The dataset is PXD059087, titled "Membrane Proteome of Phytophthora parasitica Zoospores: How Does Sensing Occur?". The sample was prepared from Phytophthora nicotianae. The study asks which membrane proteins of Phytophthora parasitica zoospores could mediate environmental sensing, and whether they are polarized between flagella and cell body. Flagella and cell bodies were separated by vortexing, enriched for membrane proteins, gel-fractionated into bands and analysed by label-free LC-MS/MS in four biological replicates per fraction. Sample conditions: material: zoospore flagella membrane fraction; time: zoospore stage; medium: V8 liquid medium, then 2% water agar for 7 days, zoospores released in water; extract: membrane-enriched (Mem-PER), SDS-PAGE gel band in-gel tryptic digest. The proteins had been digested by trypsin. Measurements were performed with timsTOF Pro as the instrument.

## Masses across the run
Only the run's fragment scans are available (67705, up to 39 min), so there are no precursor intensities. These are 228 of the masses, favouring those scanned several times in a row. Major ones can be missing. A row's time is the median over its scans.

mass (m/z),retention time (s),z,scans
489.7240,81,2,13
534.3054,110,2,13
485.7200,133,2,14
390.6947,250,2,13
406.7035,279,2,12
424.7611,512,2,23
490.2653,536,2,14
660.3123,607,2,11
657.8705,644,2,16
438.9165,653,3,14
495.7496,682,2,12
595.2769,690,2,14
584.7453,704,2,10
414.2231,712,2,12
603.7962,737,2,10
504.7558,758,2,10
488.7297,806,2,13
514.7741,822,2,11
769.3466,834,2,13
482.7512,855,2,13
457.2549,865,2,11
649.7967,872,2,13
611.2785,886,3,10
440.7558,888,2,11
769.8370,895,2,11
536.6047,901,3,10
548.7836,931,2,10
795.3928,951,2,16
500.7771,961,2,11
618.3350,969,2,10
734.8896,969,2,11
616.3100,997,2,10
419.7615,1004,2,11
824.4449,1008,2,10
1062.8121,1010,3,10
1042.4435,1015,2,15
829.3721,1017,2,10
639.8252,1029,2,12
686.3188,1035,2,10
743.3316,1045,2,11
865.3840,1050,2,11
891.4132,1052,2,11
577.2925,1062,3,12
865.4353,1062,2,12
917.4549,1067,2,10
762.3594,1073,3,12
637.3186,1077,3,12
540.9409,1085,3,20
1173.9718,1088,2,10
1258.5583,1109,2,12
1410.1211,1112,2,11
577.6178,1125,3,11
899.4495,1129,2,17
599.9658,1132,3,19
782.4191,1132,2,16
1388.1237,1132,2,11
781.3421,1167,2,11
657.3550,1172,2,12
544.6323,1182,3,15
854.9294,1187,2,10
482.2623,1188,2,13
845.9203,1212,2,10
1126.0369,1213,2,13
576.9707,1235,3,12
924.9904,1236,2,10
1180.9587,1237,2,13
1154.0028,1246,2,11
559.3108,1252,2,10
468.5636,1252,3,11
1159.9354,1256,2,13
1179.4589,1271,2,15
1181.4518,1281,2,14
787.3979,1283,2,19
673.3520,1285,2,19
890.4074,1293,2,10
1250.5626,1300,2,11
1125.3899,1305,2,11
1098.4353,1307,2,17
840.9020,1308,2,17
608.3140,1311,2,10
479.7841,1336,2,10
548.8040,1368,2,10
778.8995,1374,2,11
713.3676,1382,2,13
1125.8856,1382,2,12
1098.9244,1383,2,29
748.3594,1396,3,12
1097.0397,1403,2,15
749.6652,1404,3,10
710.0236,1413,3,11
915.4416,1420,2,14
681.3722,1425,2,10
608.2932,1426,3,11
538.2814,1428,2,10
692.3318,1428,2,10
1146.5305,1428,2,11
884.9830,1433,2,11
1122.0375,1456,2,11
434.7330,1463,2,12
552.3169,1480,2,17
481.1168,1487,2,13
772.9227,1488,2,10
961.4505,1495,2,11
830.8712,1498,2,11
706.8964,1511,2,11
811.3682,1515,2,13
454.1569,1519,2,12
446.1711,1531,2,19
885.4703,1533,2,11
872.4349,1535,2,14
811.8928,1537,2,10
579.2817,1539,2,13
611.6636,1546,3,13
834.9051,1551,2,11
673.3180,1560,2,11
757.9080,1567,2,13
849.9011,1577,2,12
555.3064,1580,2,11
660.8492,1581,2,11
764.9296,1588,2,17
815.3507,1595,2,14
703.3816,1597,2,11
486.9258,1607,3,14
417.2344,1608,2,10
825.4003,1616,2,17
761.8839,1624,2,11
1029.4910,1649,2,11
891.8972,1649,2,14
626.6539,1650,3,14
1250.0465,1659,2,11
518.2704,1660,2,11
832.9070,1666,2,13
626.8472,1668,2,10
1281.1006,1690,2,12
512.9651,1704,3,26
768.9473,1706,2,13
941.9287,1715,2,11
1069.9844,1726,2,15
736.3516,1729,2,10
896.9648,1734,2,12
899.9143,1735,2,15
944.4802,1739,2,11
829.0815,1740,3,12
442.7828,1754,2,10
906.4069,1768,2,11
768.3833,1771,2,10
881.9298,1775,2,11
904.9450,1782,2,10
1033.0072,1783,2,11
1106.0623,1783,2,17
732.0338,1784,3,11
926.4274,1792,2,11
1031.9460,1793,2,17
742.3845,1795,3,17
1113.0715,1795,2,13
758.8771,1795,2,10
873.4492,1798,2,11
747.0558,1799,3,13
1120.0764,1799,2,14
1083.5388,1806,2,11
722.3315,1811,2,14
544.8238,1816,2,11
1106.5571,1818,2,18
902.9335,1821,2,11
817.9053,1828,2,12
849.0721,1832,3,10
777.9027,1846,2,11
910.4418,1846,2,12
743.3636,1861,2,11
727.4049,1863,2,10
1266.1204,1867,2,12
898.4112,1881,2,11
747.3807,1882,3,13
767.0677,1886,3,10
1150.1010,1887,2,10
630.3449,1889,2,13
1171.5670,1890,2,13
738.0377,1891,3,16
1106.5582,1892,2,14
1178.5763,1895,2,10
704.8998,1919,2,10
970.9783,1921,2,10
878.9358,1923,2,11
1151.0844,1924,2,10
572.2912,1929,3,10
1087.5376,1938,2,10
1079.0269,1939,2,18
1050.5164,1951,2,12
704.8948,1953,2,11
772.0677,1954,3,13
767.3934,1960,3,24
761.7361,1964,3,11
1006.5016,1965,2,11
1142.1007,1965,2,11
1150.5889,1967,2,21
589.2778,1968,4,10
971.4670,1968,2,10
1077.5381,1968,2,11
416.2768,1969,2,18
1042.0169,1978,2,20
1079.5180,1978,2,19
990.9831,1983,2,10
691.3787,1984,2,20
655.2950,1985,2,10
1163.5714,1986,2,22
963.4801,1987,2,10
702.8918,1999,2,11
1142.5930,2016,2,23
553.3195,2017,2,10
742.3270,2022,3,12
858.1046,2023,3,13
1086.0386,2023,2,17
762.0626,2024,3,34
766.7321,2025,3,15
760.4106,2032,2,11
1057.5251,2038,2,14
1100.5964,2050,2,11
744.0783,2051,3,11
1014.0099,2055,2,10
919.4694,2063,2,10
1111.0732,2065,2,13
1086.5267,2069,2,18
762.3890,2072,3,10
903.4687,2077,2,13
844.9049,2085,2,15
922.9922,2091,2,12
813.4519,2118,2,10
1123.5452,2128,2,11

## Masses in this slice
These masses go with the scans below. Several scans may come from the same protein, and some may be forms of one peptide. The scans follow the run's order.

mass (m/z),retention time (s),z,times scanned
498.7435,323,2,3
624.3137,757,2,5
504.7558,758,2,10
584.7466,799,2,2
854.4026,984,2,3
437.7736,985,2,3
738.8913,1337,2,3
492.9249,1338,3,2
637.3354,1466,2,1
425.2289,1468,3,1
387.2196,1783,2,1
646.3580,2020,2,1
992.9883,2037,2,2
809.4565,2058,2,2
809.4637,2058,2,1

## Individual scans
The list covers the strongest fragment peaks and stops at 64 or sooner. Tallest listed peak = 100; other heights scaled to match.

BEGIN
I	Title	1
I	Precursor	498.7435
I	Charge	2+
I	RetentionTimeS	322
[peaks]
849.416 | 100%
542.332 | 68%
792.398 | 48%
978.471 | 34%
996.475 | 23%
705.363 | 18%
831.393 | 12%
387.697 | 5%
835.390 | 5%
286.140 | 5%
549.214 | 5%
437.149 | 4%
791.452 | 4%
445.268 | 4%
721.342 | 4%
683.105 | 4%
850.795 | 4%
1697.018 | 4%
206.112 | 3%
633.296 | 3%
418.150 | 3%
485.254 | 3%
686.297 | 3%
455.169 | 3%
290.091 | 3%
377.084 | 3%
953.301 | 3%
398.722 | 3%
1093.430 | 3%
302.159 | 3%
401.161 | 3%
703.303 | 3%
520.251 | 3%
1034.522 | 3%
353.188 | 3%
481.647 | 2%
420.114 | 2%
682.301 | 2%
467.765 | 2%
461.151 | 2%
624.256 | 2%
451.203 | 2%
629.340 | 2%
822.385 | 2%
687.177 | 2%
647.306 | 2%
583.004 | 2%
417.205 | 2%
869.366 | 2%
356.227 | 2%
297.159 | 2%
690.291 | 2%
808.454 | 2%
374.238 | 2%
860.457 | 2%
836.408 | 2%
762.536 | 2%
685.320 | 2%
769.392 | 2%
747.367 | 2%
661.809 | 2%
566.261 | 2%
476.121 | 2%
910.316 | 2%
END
Call: no confident match

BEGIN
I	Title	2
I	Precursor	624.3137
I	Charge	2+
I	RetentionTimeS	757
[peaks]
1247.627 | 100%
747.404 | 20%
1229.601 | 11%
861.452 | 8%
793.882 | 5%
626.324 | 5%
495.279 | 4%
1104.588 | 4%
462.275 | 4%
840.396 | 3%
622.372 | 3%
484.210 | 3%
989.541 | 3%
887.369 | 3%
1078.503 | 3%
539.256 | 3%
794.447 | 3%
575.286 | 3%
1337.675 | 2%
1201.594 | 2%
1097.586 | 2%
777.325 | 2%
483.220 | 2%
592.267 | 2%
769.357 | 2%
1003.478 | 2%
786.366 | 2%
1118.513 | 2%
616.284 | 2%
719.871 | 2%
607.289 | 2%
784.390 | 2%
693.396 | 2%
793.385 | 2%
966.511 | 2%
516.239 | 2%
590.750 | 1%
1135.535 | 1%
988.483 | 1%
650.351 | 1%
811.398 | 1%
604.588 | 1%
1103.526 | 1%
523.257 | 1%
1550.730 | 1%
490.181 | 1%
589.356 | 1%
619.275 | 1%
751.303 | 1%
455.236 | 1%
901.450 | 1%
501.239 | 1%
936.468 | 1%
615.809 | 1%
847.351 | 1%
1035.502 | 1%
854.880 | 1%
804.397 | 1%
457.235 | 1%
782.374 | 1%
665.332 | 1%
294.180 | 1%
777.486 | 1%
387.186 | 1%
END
Call: (ac)-TDKNPTSPAFK
Reliability: probable
Peaks accounted for: 294.180 (y2 +FK) | 462.275 (y4 +PA) | 650.351 (y6 +TS) | 747.404 (y7 +P) | 861.452 (y8 +N) | 989.541 (y9 +K) | 495.279 (y9^2) | 1104.588 (y10 +D) | 387.186 (b3 +(ac)-TDK) | 501.239 (b4 +N) | 786.366 (b7 +PTS) | 483.220 (b4-H2O) | 484.210 (b4-NH3) | 615.809 (precursor-NH3^2) | 1247.627 (precursor)

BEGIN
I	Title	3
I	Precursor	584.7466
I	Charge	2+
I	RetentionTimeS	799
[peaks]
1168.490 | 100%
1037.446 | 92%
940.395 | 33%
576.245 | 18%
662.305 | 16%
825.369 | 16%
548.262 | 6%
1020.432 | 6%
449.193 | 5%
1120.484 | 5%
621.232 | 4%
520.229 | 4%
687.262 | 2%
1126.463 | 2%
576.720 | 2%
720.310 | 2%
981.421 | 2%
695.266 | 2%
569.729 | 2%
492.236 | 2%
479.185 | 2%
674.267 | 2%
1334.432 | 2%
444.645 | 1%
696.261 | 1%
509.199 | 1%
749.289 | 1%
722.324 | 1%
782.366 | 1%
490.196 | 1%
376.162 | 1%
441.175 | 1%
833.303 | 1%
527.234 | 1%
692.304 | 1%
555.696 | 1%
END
Call: MPDYNVC(cam)NR
Reliability: confident
Peaks accounted for: 449.193 (y3 +C(cam)NR) | 548.262 (y4 +V) | 662.305 (y5 +N) | 825.369 (y6 +Y) | 940.395 (y7 +D) | 1037.446 (y8 +P) | 621.232 (b5) | 720.310 (b6 +V) | 692.304 (a6) | 1168.490 (precursor) | 490.196 (int(PDYN)) | 749.289 (int(PDYNVC(cam)))

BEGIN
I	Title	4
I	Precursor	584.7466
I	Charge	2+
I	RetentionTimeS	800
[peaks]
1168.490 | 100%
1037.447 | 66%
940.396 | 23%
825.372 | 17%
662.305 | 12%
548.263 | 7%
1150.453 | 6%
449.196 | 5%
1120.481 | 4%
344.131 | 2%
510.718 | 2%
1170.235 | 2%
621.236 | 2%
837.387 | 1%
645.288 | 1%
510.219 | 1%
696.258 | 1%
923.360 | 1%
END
Same precursor as scan 3 and at about the same time. The peaks in common include that scan's b5, y3, y4, y5, y6, y7 and y8.
Call: MPDYNVC(cam)NR
Reliability: confident
Peaks accounted for: 449.196 (y3 +C(cam)NR) | 548.263 (y4 +V) | 662.305 (y5 +N) | 825.372 (y6 +Y) | 940.396 (y7 +D) | 1037.447 (y8 +P) | 344.131 (b3 +MPD) | 621.236 (b5 +YN) | 645.288 (y5-NH3) | 923.360 (y7-NH3) | 510.219 (y8-H2O^2) | 510.718 (y8-NH3^2) | 1168.490 (precursor)

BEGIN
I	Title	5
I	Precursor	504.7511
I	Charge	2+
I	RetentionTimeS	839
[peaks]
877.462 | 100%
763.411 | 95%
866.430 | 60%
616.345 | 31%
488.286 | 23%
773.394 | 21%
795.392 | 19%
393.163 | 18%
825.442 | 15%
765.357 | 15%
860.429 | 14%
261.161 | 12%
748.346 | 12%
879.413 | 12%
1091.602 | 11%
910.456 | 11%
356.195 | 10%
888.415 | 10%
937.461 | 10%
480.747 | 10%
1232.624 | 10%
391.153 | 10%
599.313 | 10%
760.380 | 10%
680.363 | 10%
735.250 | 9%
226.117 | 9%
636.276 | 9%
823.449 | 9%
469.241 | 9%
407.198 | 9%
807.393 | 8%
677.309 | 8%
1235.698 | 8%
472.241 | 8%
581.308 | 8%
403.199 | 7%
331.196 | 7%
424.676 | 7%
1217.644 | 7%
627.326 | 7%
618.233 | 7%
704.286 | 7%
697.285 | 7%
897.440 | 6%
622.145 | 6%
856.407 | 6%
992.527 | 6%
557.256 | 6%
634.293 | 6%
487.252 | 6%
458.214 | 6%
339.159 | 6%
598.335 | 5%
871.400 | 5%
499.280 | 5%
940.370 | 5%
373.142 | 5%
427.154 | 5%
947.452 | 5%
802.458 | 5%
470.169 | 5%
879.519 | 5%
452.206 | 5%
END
Call: MNFQNINK
Reliability: confident
Peaks accounted for: 261.161 (y2 +NK) | 488.286 (y4 +NI) | 616.345 (y5 +Q) | 763.411 (y6 +F) | 877.462 (y7 +N) | 393.163 (b3 +MNF) | 748.346 (b6 +QNI) | 599.313 (y5-NH3) | 860.429 (y7-NH3) | 618.233 (b5-NH3) | 356.195 (int(QNI))

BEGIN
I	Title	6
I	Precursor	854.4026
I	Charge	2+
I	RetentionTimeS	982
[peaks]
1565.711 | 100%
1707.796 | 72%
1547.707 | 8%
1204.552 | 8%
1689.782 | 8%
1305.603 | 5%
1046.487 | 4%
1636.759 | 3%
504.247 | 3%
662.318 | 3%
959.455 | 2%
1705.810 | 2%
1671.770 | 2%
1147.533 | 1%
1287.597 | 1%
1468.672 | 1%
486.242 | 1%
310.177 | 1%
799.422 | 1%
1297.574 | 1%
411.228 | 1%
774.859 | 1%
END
Call: YPDKGTTM(ox)FETFVR
Reliability: possible
Peaks accounted for: 1046.487 (y8) | 1147.533 (y9 +T) | 1204.552 (y10 +G) | 504.247 (b4) | 1707.796 (precursor)

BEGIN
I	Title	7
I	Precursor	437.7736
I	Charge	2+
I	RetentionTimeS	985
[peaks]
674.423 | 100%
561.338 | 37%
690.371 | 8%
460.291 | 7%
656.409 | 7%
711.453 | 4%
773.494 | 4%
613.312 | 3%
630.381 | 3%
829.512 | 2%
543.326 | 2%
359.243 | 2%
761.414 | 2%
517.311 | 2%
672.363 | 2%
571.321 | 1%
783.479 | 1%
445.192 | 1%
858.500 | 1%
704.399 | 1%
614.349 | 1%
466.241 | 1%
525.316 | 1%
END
Call: TVLTTAIR
Reliability: confident
Peaks accounted for: 359.243 (y3 +AIR) | 460.291 (y4 +T) | 561.338 (y5 +T) | 674.423 (y6 +L) | 773.494 (y7 +V) | 543.326 (y5-H2O) | 656.409 (y6-H2O)

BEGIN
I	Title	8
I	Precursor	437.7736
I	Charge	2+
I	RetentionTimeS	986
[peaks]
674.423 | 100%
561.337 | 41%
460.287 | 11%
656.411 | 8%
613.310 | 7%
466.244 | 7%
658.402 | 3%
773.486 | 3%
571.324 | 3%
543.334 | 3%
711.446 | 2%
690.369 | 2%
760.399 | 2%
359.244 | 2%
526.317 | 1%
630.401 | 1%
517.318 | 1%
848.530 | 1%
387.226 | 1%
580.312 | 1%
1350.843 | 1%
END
The same precursor as scan 7 and at about the same time. The peaks in common include scan 7's y3, y4, y5, y6 and y7.
Call: TVLTTAIR
Reliability: confident
Peaks accounted for: 359.244 (y3 +AIR) | 460.287 (y4 +T) | 561.337 (y5 +T) | 674.423 (y6 +L) | 773.486 (y7 +V) | 543.334 (y5-H2O) | 656.411 (y6-H2O) | 387.226 (int(LTTA))

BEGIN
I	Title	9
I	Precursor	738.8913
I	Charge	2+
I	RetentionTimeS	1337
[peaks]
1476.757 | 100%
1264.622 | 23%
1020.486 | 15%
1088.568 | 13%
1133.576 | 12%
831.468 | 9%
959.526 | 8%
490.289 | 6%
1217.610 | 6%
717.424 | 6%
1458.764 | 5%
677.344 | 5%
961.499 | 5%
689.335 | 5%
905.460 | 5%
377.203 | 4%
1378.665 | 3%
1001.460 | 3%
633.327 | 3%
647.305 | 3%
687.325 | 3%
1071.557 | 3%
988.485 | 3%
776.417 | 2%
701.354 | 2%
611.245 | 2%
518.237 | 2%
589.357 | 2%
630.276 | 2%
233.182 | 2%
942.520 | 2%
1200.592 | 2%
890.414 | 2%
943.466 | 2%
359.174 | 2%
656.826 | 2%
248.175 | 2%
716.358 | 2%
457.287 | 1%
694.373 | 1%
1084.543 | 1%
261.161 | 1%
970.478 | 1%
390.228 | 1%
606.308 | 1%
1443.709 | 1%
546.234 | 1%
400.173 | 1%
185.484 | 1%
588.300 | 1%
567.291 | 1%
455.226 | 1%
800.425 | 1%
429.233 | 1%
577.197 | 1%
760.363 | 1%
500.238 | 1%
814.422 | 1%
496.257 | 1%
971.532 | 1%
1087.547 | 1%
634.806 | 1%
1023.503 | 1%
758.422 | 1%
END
Call: VLMIDEVASEDKK
Reliability: confident
Peaks accounted for: 390.228 (y3 +DKK) | 606.308 (y5 +SE) | 677.344 (y6 +A) | 776.417 (y7 +V) | 905.460 (y8 +E) | 1020.486 (y9 +D) | 1133.576 (y10 +I) | 567.291 (y10^2) | 1264.622 (y11 +M) | 457.287 (b4) | 701.354 (b6 +DE) | 800.425 (b7 +V) | 1087.547 (b10 +ASE) | 588.300 (y5-H2O) | 656.826 (b12-H2O^2) | 1476.757 (precursor)

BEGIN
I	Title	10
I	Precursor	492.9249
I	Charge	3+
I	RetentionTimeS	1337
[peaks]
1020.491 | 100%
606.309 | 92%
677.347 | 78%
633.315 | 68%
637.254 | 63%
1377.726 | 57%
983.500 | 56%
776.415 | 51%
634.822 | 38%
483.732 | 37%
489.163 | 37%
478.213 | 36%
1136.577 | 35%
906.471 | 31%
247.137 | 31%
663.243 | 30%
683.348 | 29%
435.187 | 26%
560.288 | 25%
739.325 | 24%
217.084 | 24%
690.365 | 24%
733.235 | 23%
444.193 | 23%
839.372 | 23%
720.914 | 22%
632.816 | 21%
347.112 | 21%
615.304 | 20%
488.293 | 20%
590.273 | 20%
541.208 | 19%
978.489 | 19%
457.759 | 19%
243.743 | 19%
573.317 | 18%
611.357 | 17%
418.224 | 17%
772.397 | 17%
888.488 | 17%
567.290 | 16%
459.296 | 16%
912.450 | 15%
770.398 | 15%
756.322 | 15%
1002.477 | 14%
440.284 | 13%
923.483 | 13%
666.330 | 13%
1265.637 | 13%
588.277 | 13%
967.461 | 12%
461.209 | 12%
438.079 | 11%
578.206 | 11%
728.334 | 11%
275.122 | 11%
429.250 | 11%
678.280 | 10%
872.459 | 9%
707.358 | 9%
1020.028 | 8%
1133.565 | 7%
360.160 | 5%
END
Same neutral mass as scan 9, in a different charge state and at about the same time. Shared peaks include scan 9's y5, y6, y7, y9, y10 and y10^2.
Call: VLMIDEVASEDKK
Reliability: confident
Peaks accounted for: 606.309 (y5) | 677.347 (y6 +A) | 776.415 (y7 +V) | 1020.491 (y9 +DE) | 1133.565 (y10 +I) | 567.290 (y10^2) | 632.816 (y11^2 +M) | 1002.477 (y9-H2O) | 683.348 (b6-H2O) | 360.160 (int(MID))

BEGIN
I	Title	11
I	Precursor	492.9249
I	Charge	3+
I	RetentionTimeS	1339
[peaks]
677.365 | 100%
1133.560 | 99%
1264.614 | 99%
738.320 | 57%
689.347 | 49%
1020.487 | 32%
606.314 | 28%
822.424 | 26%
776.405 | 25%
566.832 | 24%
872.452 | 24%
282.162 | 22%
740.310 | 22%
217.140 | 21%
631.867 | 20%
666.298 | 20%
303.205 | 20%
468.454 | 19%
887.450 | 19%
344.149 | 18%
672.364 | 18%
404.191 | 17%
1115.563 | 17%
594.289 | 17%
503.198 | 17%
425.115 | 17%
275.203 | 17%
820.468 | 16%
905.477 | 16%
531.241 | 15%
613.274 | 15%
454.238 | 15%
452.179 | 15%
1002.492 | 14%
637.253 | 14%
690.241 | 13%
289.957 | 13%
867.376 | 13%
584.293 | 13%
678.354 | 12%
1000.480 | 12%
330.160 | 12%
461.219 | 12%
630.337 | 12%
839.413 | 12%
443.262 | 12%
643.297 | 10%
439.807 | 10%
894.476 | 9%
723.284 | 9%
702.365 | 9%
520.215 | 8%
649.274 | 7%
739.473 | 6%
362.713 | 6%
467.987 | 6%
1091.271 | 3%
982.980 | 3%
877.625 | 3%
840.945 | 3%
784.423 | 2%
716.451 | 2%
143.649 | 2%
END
Same precursor as scan 10 and at about the same time. The peaks in common include scan 10's y5, y7, y9 and y10.
Call: VLMIDEVASEDKK
Reliability: confident
Peaks accounted for: 275.203 (y2 +KK) | 606.314 (y5 +SED) | 776.405 (y7 +VA) | 1020.487 (y9 +DE) | 1133.560 (y10 +I) | 1264.614 (y11 +M) | 689.347 (y12^2 +L) | 887.450 (y8-H2O) | 1002.492 (y9-H2O) | 1115.563 (y10-H2O)

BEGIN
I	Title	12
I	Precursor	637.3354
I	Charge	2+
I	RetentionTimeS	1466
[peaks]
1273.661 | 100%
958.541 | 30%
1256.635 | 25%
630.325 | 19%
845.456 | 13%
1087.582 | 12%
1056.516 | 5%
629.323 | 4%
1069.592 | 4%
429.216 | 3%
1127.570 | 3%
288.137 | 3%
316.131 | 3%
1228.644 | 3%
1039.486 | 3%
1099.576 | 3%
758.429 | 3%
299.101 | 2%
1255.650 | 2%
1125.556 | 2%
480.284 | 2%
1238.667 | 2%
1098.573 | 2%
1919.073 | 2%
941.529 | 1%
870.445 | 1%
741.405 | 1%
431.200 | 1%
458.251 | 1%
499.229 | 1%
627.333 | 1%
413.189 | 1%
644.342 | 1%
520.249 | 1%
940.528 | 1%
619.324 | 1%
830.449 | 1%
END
Call: WELSKPWEAK
Reliability: confident
Peaks accounted for: 630.325 (y5) | 758.429 (y6 +K) | 845.456 (y7 +S) | 958.541 (y8 +L) | 1087.582 (y9 +E) | 316.131 (b2 +WE) | 429.216 (b3 +L) | 644.342 (b5 +SK) | 741.405 (b6 +P) | 1056.516 (b8 +WE) | 1127.570 (b9 +A) | 940.528 (y8-H2O) | 941.529 (y8-NH3) | 1069.592 (y9-H2O) | 1039.486 (b8-NH3) | 520.249 (b8-NH3^2) | 288.137 (a2) | 1273.661 (precursor)

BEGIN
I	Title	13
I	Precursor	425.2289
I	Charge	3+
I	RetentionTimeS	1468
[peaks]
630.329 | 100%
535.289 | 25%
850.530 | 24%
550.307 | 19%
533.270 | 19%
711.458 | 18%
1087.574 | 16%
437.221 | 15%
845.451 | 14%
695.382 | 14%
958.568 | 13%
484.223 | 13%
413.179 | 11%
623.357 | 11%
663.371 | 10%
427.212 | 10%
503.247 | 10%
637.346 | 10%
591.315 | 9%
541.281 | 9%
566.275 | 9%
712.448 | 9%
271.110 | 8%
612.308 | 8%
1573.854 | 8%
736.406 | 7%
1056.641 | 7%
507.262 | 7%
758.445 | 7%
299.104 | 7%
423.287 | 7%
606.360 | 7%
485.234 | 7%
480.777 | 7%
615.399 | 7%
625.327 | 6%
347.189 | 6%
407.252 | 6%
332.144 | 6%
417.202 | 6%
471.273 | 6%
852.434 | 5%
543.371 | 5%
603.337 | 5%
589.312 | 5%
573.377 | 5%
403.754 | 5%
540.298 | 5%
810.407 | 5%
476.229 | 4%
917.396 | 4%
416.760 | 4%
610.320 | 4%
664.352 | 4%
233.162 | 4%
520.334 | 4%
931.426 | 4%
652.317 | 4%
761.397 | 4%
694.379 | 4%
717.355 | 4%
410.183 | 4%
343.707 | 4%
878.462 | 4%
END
The same neutral mass as scan 12, in a different charge state and at about the same time. Shared peaks include scan 12's y5, y7 and y9.
Call: WELSKPWEAK
Reliability: probable
Peaks accounted for: 347.189 (y3 +EAK) | 533.270 (y4 +W) | 630.329 (y5 +P) | 845.451 (y7 +SK) | 1087.574 (y9 +EL) | 612.308 (y5-H2O) | 535.289 (y9-H2O^2) | 413.179 (int(PWE))

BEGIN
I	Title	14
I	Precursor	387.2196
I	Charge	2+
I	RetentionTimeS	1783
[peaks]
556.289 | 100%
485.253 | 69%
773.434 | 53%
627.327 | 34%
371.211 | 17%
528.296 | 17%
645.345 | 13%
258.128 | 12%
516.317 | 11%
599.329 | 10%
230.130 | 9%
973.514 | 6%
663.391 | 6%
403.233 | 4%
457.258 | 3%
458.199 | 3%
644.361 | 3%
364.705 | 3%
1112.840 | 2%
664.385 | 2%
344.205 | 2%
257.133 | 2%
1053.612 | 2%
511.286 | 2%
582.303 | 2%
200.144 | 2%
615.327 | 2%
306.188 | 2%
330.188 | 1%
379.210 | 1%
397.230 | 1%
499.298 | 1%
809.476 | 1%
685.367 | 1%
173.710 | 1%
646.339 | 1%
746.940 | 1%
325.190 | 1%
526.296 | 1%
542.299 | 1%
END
Call: AWLNAAK
Reliability: probable
Peaks accounted for: 403.233 (y4) | 516.317 (y5 +L) | 258.128 (b2 +AW) | 371.211 (b3 +L) | 485.253 (b4 +N) | 556.289 (b5 +A) | 627.327 (b6 +A) | 499.298 (y5-NH3) | 685.367 (y6-NH3) | 230.130 (a2) | 457.258 (a4) | 528.296 (a5) | 599.329 (a6) | 773.434 (precursor)

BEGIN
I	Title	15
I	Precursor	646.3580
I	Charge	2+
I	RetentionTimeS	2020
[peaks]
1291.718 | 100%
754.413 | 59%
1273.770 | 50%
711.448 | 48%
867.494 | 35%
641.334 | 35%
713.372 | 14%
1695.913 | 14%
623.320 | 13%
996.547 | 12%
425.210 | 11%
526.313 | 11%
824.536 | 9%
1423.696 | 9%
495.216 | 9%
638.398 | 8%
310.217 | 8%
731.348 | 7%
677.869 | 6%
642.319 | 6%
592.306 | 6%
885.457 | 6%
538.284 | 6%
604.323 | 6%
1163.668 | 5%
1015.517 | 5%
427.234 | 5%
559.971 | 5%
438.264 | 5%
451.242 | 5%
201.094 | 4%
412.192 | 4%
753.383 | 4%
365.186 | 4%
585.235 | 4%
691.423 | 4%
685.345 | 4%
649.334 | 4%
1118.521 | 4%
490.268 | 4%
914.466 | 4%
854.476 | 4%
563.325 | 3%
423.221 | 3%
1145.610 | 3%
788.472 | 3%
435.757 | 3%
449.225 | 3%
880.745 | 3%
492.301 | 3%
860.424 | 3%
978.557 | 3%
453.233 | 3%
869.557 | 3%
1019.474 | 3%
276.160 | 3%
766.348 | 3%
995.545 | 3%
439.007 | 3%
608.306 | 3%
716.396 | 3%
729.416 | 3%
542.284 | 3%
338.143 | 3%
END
Call: (pyro)-QLAEIIDIHEK
Reliability: possible
Peaks accounted for: 276.160 (y2 +EK) | 526.313 (y4 +IH) | 641.334 (y5 +D) | 754.413 (y6 +I) | 867.494 (y7 +I) | 996.547 (y8 +E) | 425.210 (b4) | 538.284 (b5 +I) | 1145.610 (b10) | 623.320 (y5-H2O) | 490.268 (y8-NH3^2)

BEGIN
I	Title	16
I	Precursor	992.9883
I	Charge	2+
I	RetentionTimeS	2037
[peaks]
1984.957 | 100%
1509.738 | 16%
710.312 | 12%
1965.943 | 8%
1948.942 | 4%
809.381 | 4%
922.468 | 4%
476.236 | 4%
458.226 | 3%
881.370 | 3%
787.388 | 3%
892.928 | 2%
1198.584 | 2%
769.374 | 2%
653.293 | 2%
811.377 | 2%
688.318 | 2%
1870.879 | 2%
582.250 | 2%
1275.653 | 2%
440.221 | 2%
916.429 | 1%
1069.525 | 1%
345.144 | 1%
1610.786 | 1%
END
Call: ISSSTPDVEFLVGAEYDR
Reliability: confident
Peaks accounted for: 582.250 (y4) | 653.293 (y5 +A) | 710.312 (y6 +G) | 809.381 (y7 +V) | 922.468 (y8 +L) | 1069.525 (y9 +F) | 1198.584 (y10 +E) | 1509.738 (y13 +PDV) | 1610.786 (y14 +T) | 892.928 (y16^2 +SS) | 476.236 (b5) | 688.318 (b7 +PD) | 787.388 (b8 +V) | 916.429 (b9 +E) | 1275.653 (b12 +FLV) | 458.226 (b5-H2O) | 769.374 (b8-H2O) | 1984.957 (precursor)

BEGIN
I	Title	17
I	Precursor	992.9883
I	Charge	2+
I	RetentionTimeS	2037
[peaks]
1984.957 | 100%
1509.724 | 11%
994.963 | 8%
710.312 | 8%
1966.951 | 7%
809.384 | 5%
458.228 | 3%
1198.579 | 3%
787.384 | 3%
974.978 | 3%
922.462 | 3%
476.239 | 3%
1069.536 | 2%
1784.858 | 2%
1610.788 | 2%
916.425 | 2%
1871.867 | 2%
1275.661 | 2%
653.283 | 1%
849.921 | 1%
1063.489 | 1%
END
Same precursor as scan 16 and at about the same time. The peaks in common include that scan's y5, y6, y7, y8, y9, y10, y13 and y14.
Call: ISSSTPDVEFLVGAEYDR
Reliability: confident
Peaks accounted for: 653.283 (y5) | 710.312 (y6 +G) | 809.384 (y7 +V) | 922.462 (y8 +L) | 1069.536 (y9 +F) | 1198.579 (y10 +E) | 1509.724 (y13 +PDV) | 1610.788 (y14 +T) | 1784.858 (y16 +SS) | 1871.867 (y17 +S) | 476.239 (b5) | 787.384 (b8 +PDV) | 916.425 (b9 +E) | 1063.489 (b10 +F) | 1275.661 (b12 +LV) | 458.228 (b5-H2O) | 1984.957 (precursor)

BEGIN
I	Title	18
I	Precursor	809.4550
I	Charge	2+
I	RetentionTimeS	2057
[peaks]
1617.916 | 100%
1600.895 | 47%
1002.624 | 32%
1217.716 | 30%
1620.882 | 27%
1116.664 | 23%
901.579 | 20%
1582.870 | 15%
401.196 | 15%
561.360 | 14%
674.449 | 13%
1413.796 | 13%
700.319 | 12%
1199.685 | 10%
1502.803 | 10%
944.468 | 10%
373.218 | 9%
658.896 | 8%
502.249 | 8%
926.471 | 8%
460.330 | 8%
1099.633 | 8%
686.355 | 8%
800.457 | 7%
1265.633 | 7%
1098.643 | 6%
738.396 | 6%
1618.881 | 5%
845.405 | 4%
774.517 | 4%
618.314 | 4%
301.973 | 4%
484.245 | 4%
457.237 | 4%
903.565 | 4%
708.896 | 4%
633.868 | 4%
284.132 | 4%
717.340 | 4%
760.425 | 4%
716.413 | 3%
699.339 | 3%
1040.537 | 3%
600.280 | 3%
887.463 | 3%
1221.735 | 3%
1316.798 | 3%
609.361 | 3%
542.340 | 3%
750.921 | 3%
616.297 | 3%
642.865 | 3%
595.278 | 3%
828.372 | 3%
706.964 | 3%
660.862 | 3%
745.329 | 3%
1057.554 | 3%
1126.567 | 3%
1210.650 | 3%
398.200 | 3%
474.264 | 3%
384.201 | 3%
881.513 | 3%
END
Call: VSDVTNTQVLTSLLK
Reliability: confident
Peaks accounted for: 561.360 (y5) | 674.449 (y6 +L) | 901.579 (y8 +QV) | 1002.624 (y9 +T) | 1116.664 (y10 +N) | 1217.716 (y11 +T) | 609.361 (y11^2) | 1316.798 (y12 +V) | 658.896 (y12^2) | 716.413 (y13^2 +D) | 401.196 (b4) | 502.249 (b5 +T) | 616.297 (b6 +N) | 717.340 (b7 +T) | 845.405 (b8 +Q) | 944.468 (b9 +V) | 1057.554 (b10 +L) | 1098.643 (y10-H2O) | 1099.633 (y10-NH3) | 1199.685 (y11-H2O) | 1413.796 (y13-H2O) | 750.921 (y14-H2O^2) | 484.245 (b5-H2O) | 699.339 (b7-H2O) | 700.319 (b7-NH3) | 828.372 (b8-NH3) | 926.471 (b9-H2O) | 1040.537 (b10-NH3) | 800.457 (precursor-H2O^2) | 1617.916 (precursor)

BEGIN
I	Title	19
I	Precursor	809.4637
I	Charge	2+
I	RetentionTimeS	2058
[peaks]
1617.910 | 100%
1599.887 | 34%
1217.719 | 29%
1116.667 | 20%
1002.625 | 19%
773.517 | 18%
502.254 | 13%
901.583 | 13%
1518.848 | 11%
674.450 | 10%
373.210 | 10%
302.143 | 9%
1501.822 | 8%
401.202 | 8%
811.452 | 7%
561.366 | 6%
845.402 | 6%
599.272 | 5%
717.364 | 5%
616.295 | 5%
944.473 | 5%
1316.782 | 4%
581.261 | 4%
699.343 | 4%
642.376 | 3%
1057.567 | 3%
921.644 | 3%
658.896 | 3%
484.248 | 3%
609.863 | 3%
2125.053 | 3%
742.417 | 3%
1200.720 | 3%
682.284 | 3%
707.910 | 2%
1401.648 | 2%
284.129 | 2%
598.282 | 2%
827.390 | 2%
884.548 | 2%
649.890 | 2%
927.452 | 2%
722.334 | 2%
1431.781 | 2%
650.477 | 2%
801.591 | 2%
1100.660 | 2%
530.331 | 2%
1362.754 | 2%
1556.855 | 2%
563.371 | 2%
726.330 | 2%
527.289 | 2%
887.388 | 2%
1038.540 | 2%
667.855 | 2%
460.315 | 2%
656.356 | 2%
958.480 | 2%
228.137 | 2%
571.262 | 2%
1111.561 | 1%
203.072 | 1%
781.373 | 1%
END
The same precursor as scan 18 and at about the same time. Shared peaks include scan 18's y5, y6, y8, y9, y10, y11, y12 and y12^2.
Call: VSDVTNTQVLTSLLK
Reliability: confident
Peaks accounted for: 460.315 (y4) | 561.366 (y5 +T) | 674.450 (y6 +L) | 773.517 (y7 +V) | 901.583 (y8 +Q) | 1002.625 (y9 +T) | 1116.667 (y10 +N) | 1217.719 (y11 +T) | 1316.782 (y12 +V) | 658.896 (y12^2) | 1518.848 (y14 +SD) | 401.202 (b4) | 502.254 (b5 +T) | 616.295 (b6 +N) | 845.402 (b8 +TQ) | 944.473 (b9 +V) | 1057.567 (b10 +L) | 884.548 (y8-NH3) | 649.890 (y12-H2O^2) | 1501.822 (y14-NH3) | 284.129 (b3-H2O) | 484.248 (b5-H2O) | 598.282 (b6-H2O) | 599.272 (b6-NH3) | 699.343 (b7-H2O) | 827.390 (b8-H2O) | 927.452 (b9-NH3) | 373.210 (a4) | 1617.910 (precursor) | 228.137 (int(QV))

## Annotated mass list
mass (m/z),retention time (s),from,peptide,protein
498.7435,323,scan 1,unlabelled,-
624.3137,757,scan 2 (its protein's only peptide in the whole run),(ac)-TDKNPTSPAFK,Mitochondrial Carrier (MC) Family (A0A0W8DF13) (rests on one peptide)
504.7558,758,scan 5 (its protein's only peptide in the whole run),MNFQNINK,cox1 (rests on one peptide)
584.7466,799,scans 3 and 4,MPDYNVC(cam)NR,Uncharacterized protein (A0A0W8DX61)
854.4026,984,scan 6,YPDKGTTM(ox)FETFVR (uncertain),"RxLR effector protein (W2KU86), if the peptide is right"
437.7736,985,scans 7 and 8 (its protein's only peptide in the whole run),TVLTTAIR,Elicitin (W2NDM6) (rests on one peptide)
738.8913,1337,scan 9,VLMIDEVASEDKK,Uncharacterized protein (W2K830)
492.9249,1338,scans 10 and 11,VLMIDEVASEDKK,Uncharacterized protein (W2K830)
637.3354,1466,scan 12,WELSKPWEAK,Uncharacterized protein (A0A0W8DX61)
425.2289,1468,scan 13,WELSKPWEAK,Uncharacterized protein (A0A0W8DX61)
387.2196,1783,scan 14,AWLNAAK,RxLR effector protein (W2KU86)
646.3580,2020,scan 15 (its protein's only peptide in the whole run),(pyro)-QLAEIIDIHEK (only a guess),"RNA cytidine acetyltransferase (A0A0W8C791), if the peptide is right (rests on one peptide)"
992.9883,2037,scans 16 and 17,ISSSTPDVEFLVGAEYDR,Uncharacterized protein (A0A0W8DX61)
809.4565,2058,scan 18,VSDVTNTQVLTSLLK,Uncharacterized protein (W2K830)
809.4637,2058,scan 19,VSDVTNTQVLTSLLK,Uncharacterized protein (W2K830)

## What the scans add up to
- Scans 3, 4, 12, 13, 16 and 17: 3 peptides of Uncharacterized protein (AM587_10015545, A0A0W8DX61). These scans cover residues 219-227, 280-289 and 343-360 of its 372 residues.
- Scans 9, 10, 11, 18 and 19: 2 peptides of Uncharacterized protein (L917_18838, W2K830). These scans cover residues 96-123 of its 318 residues.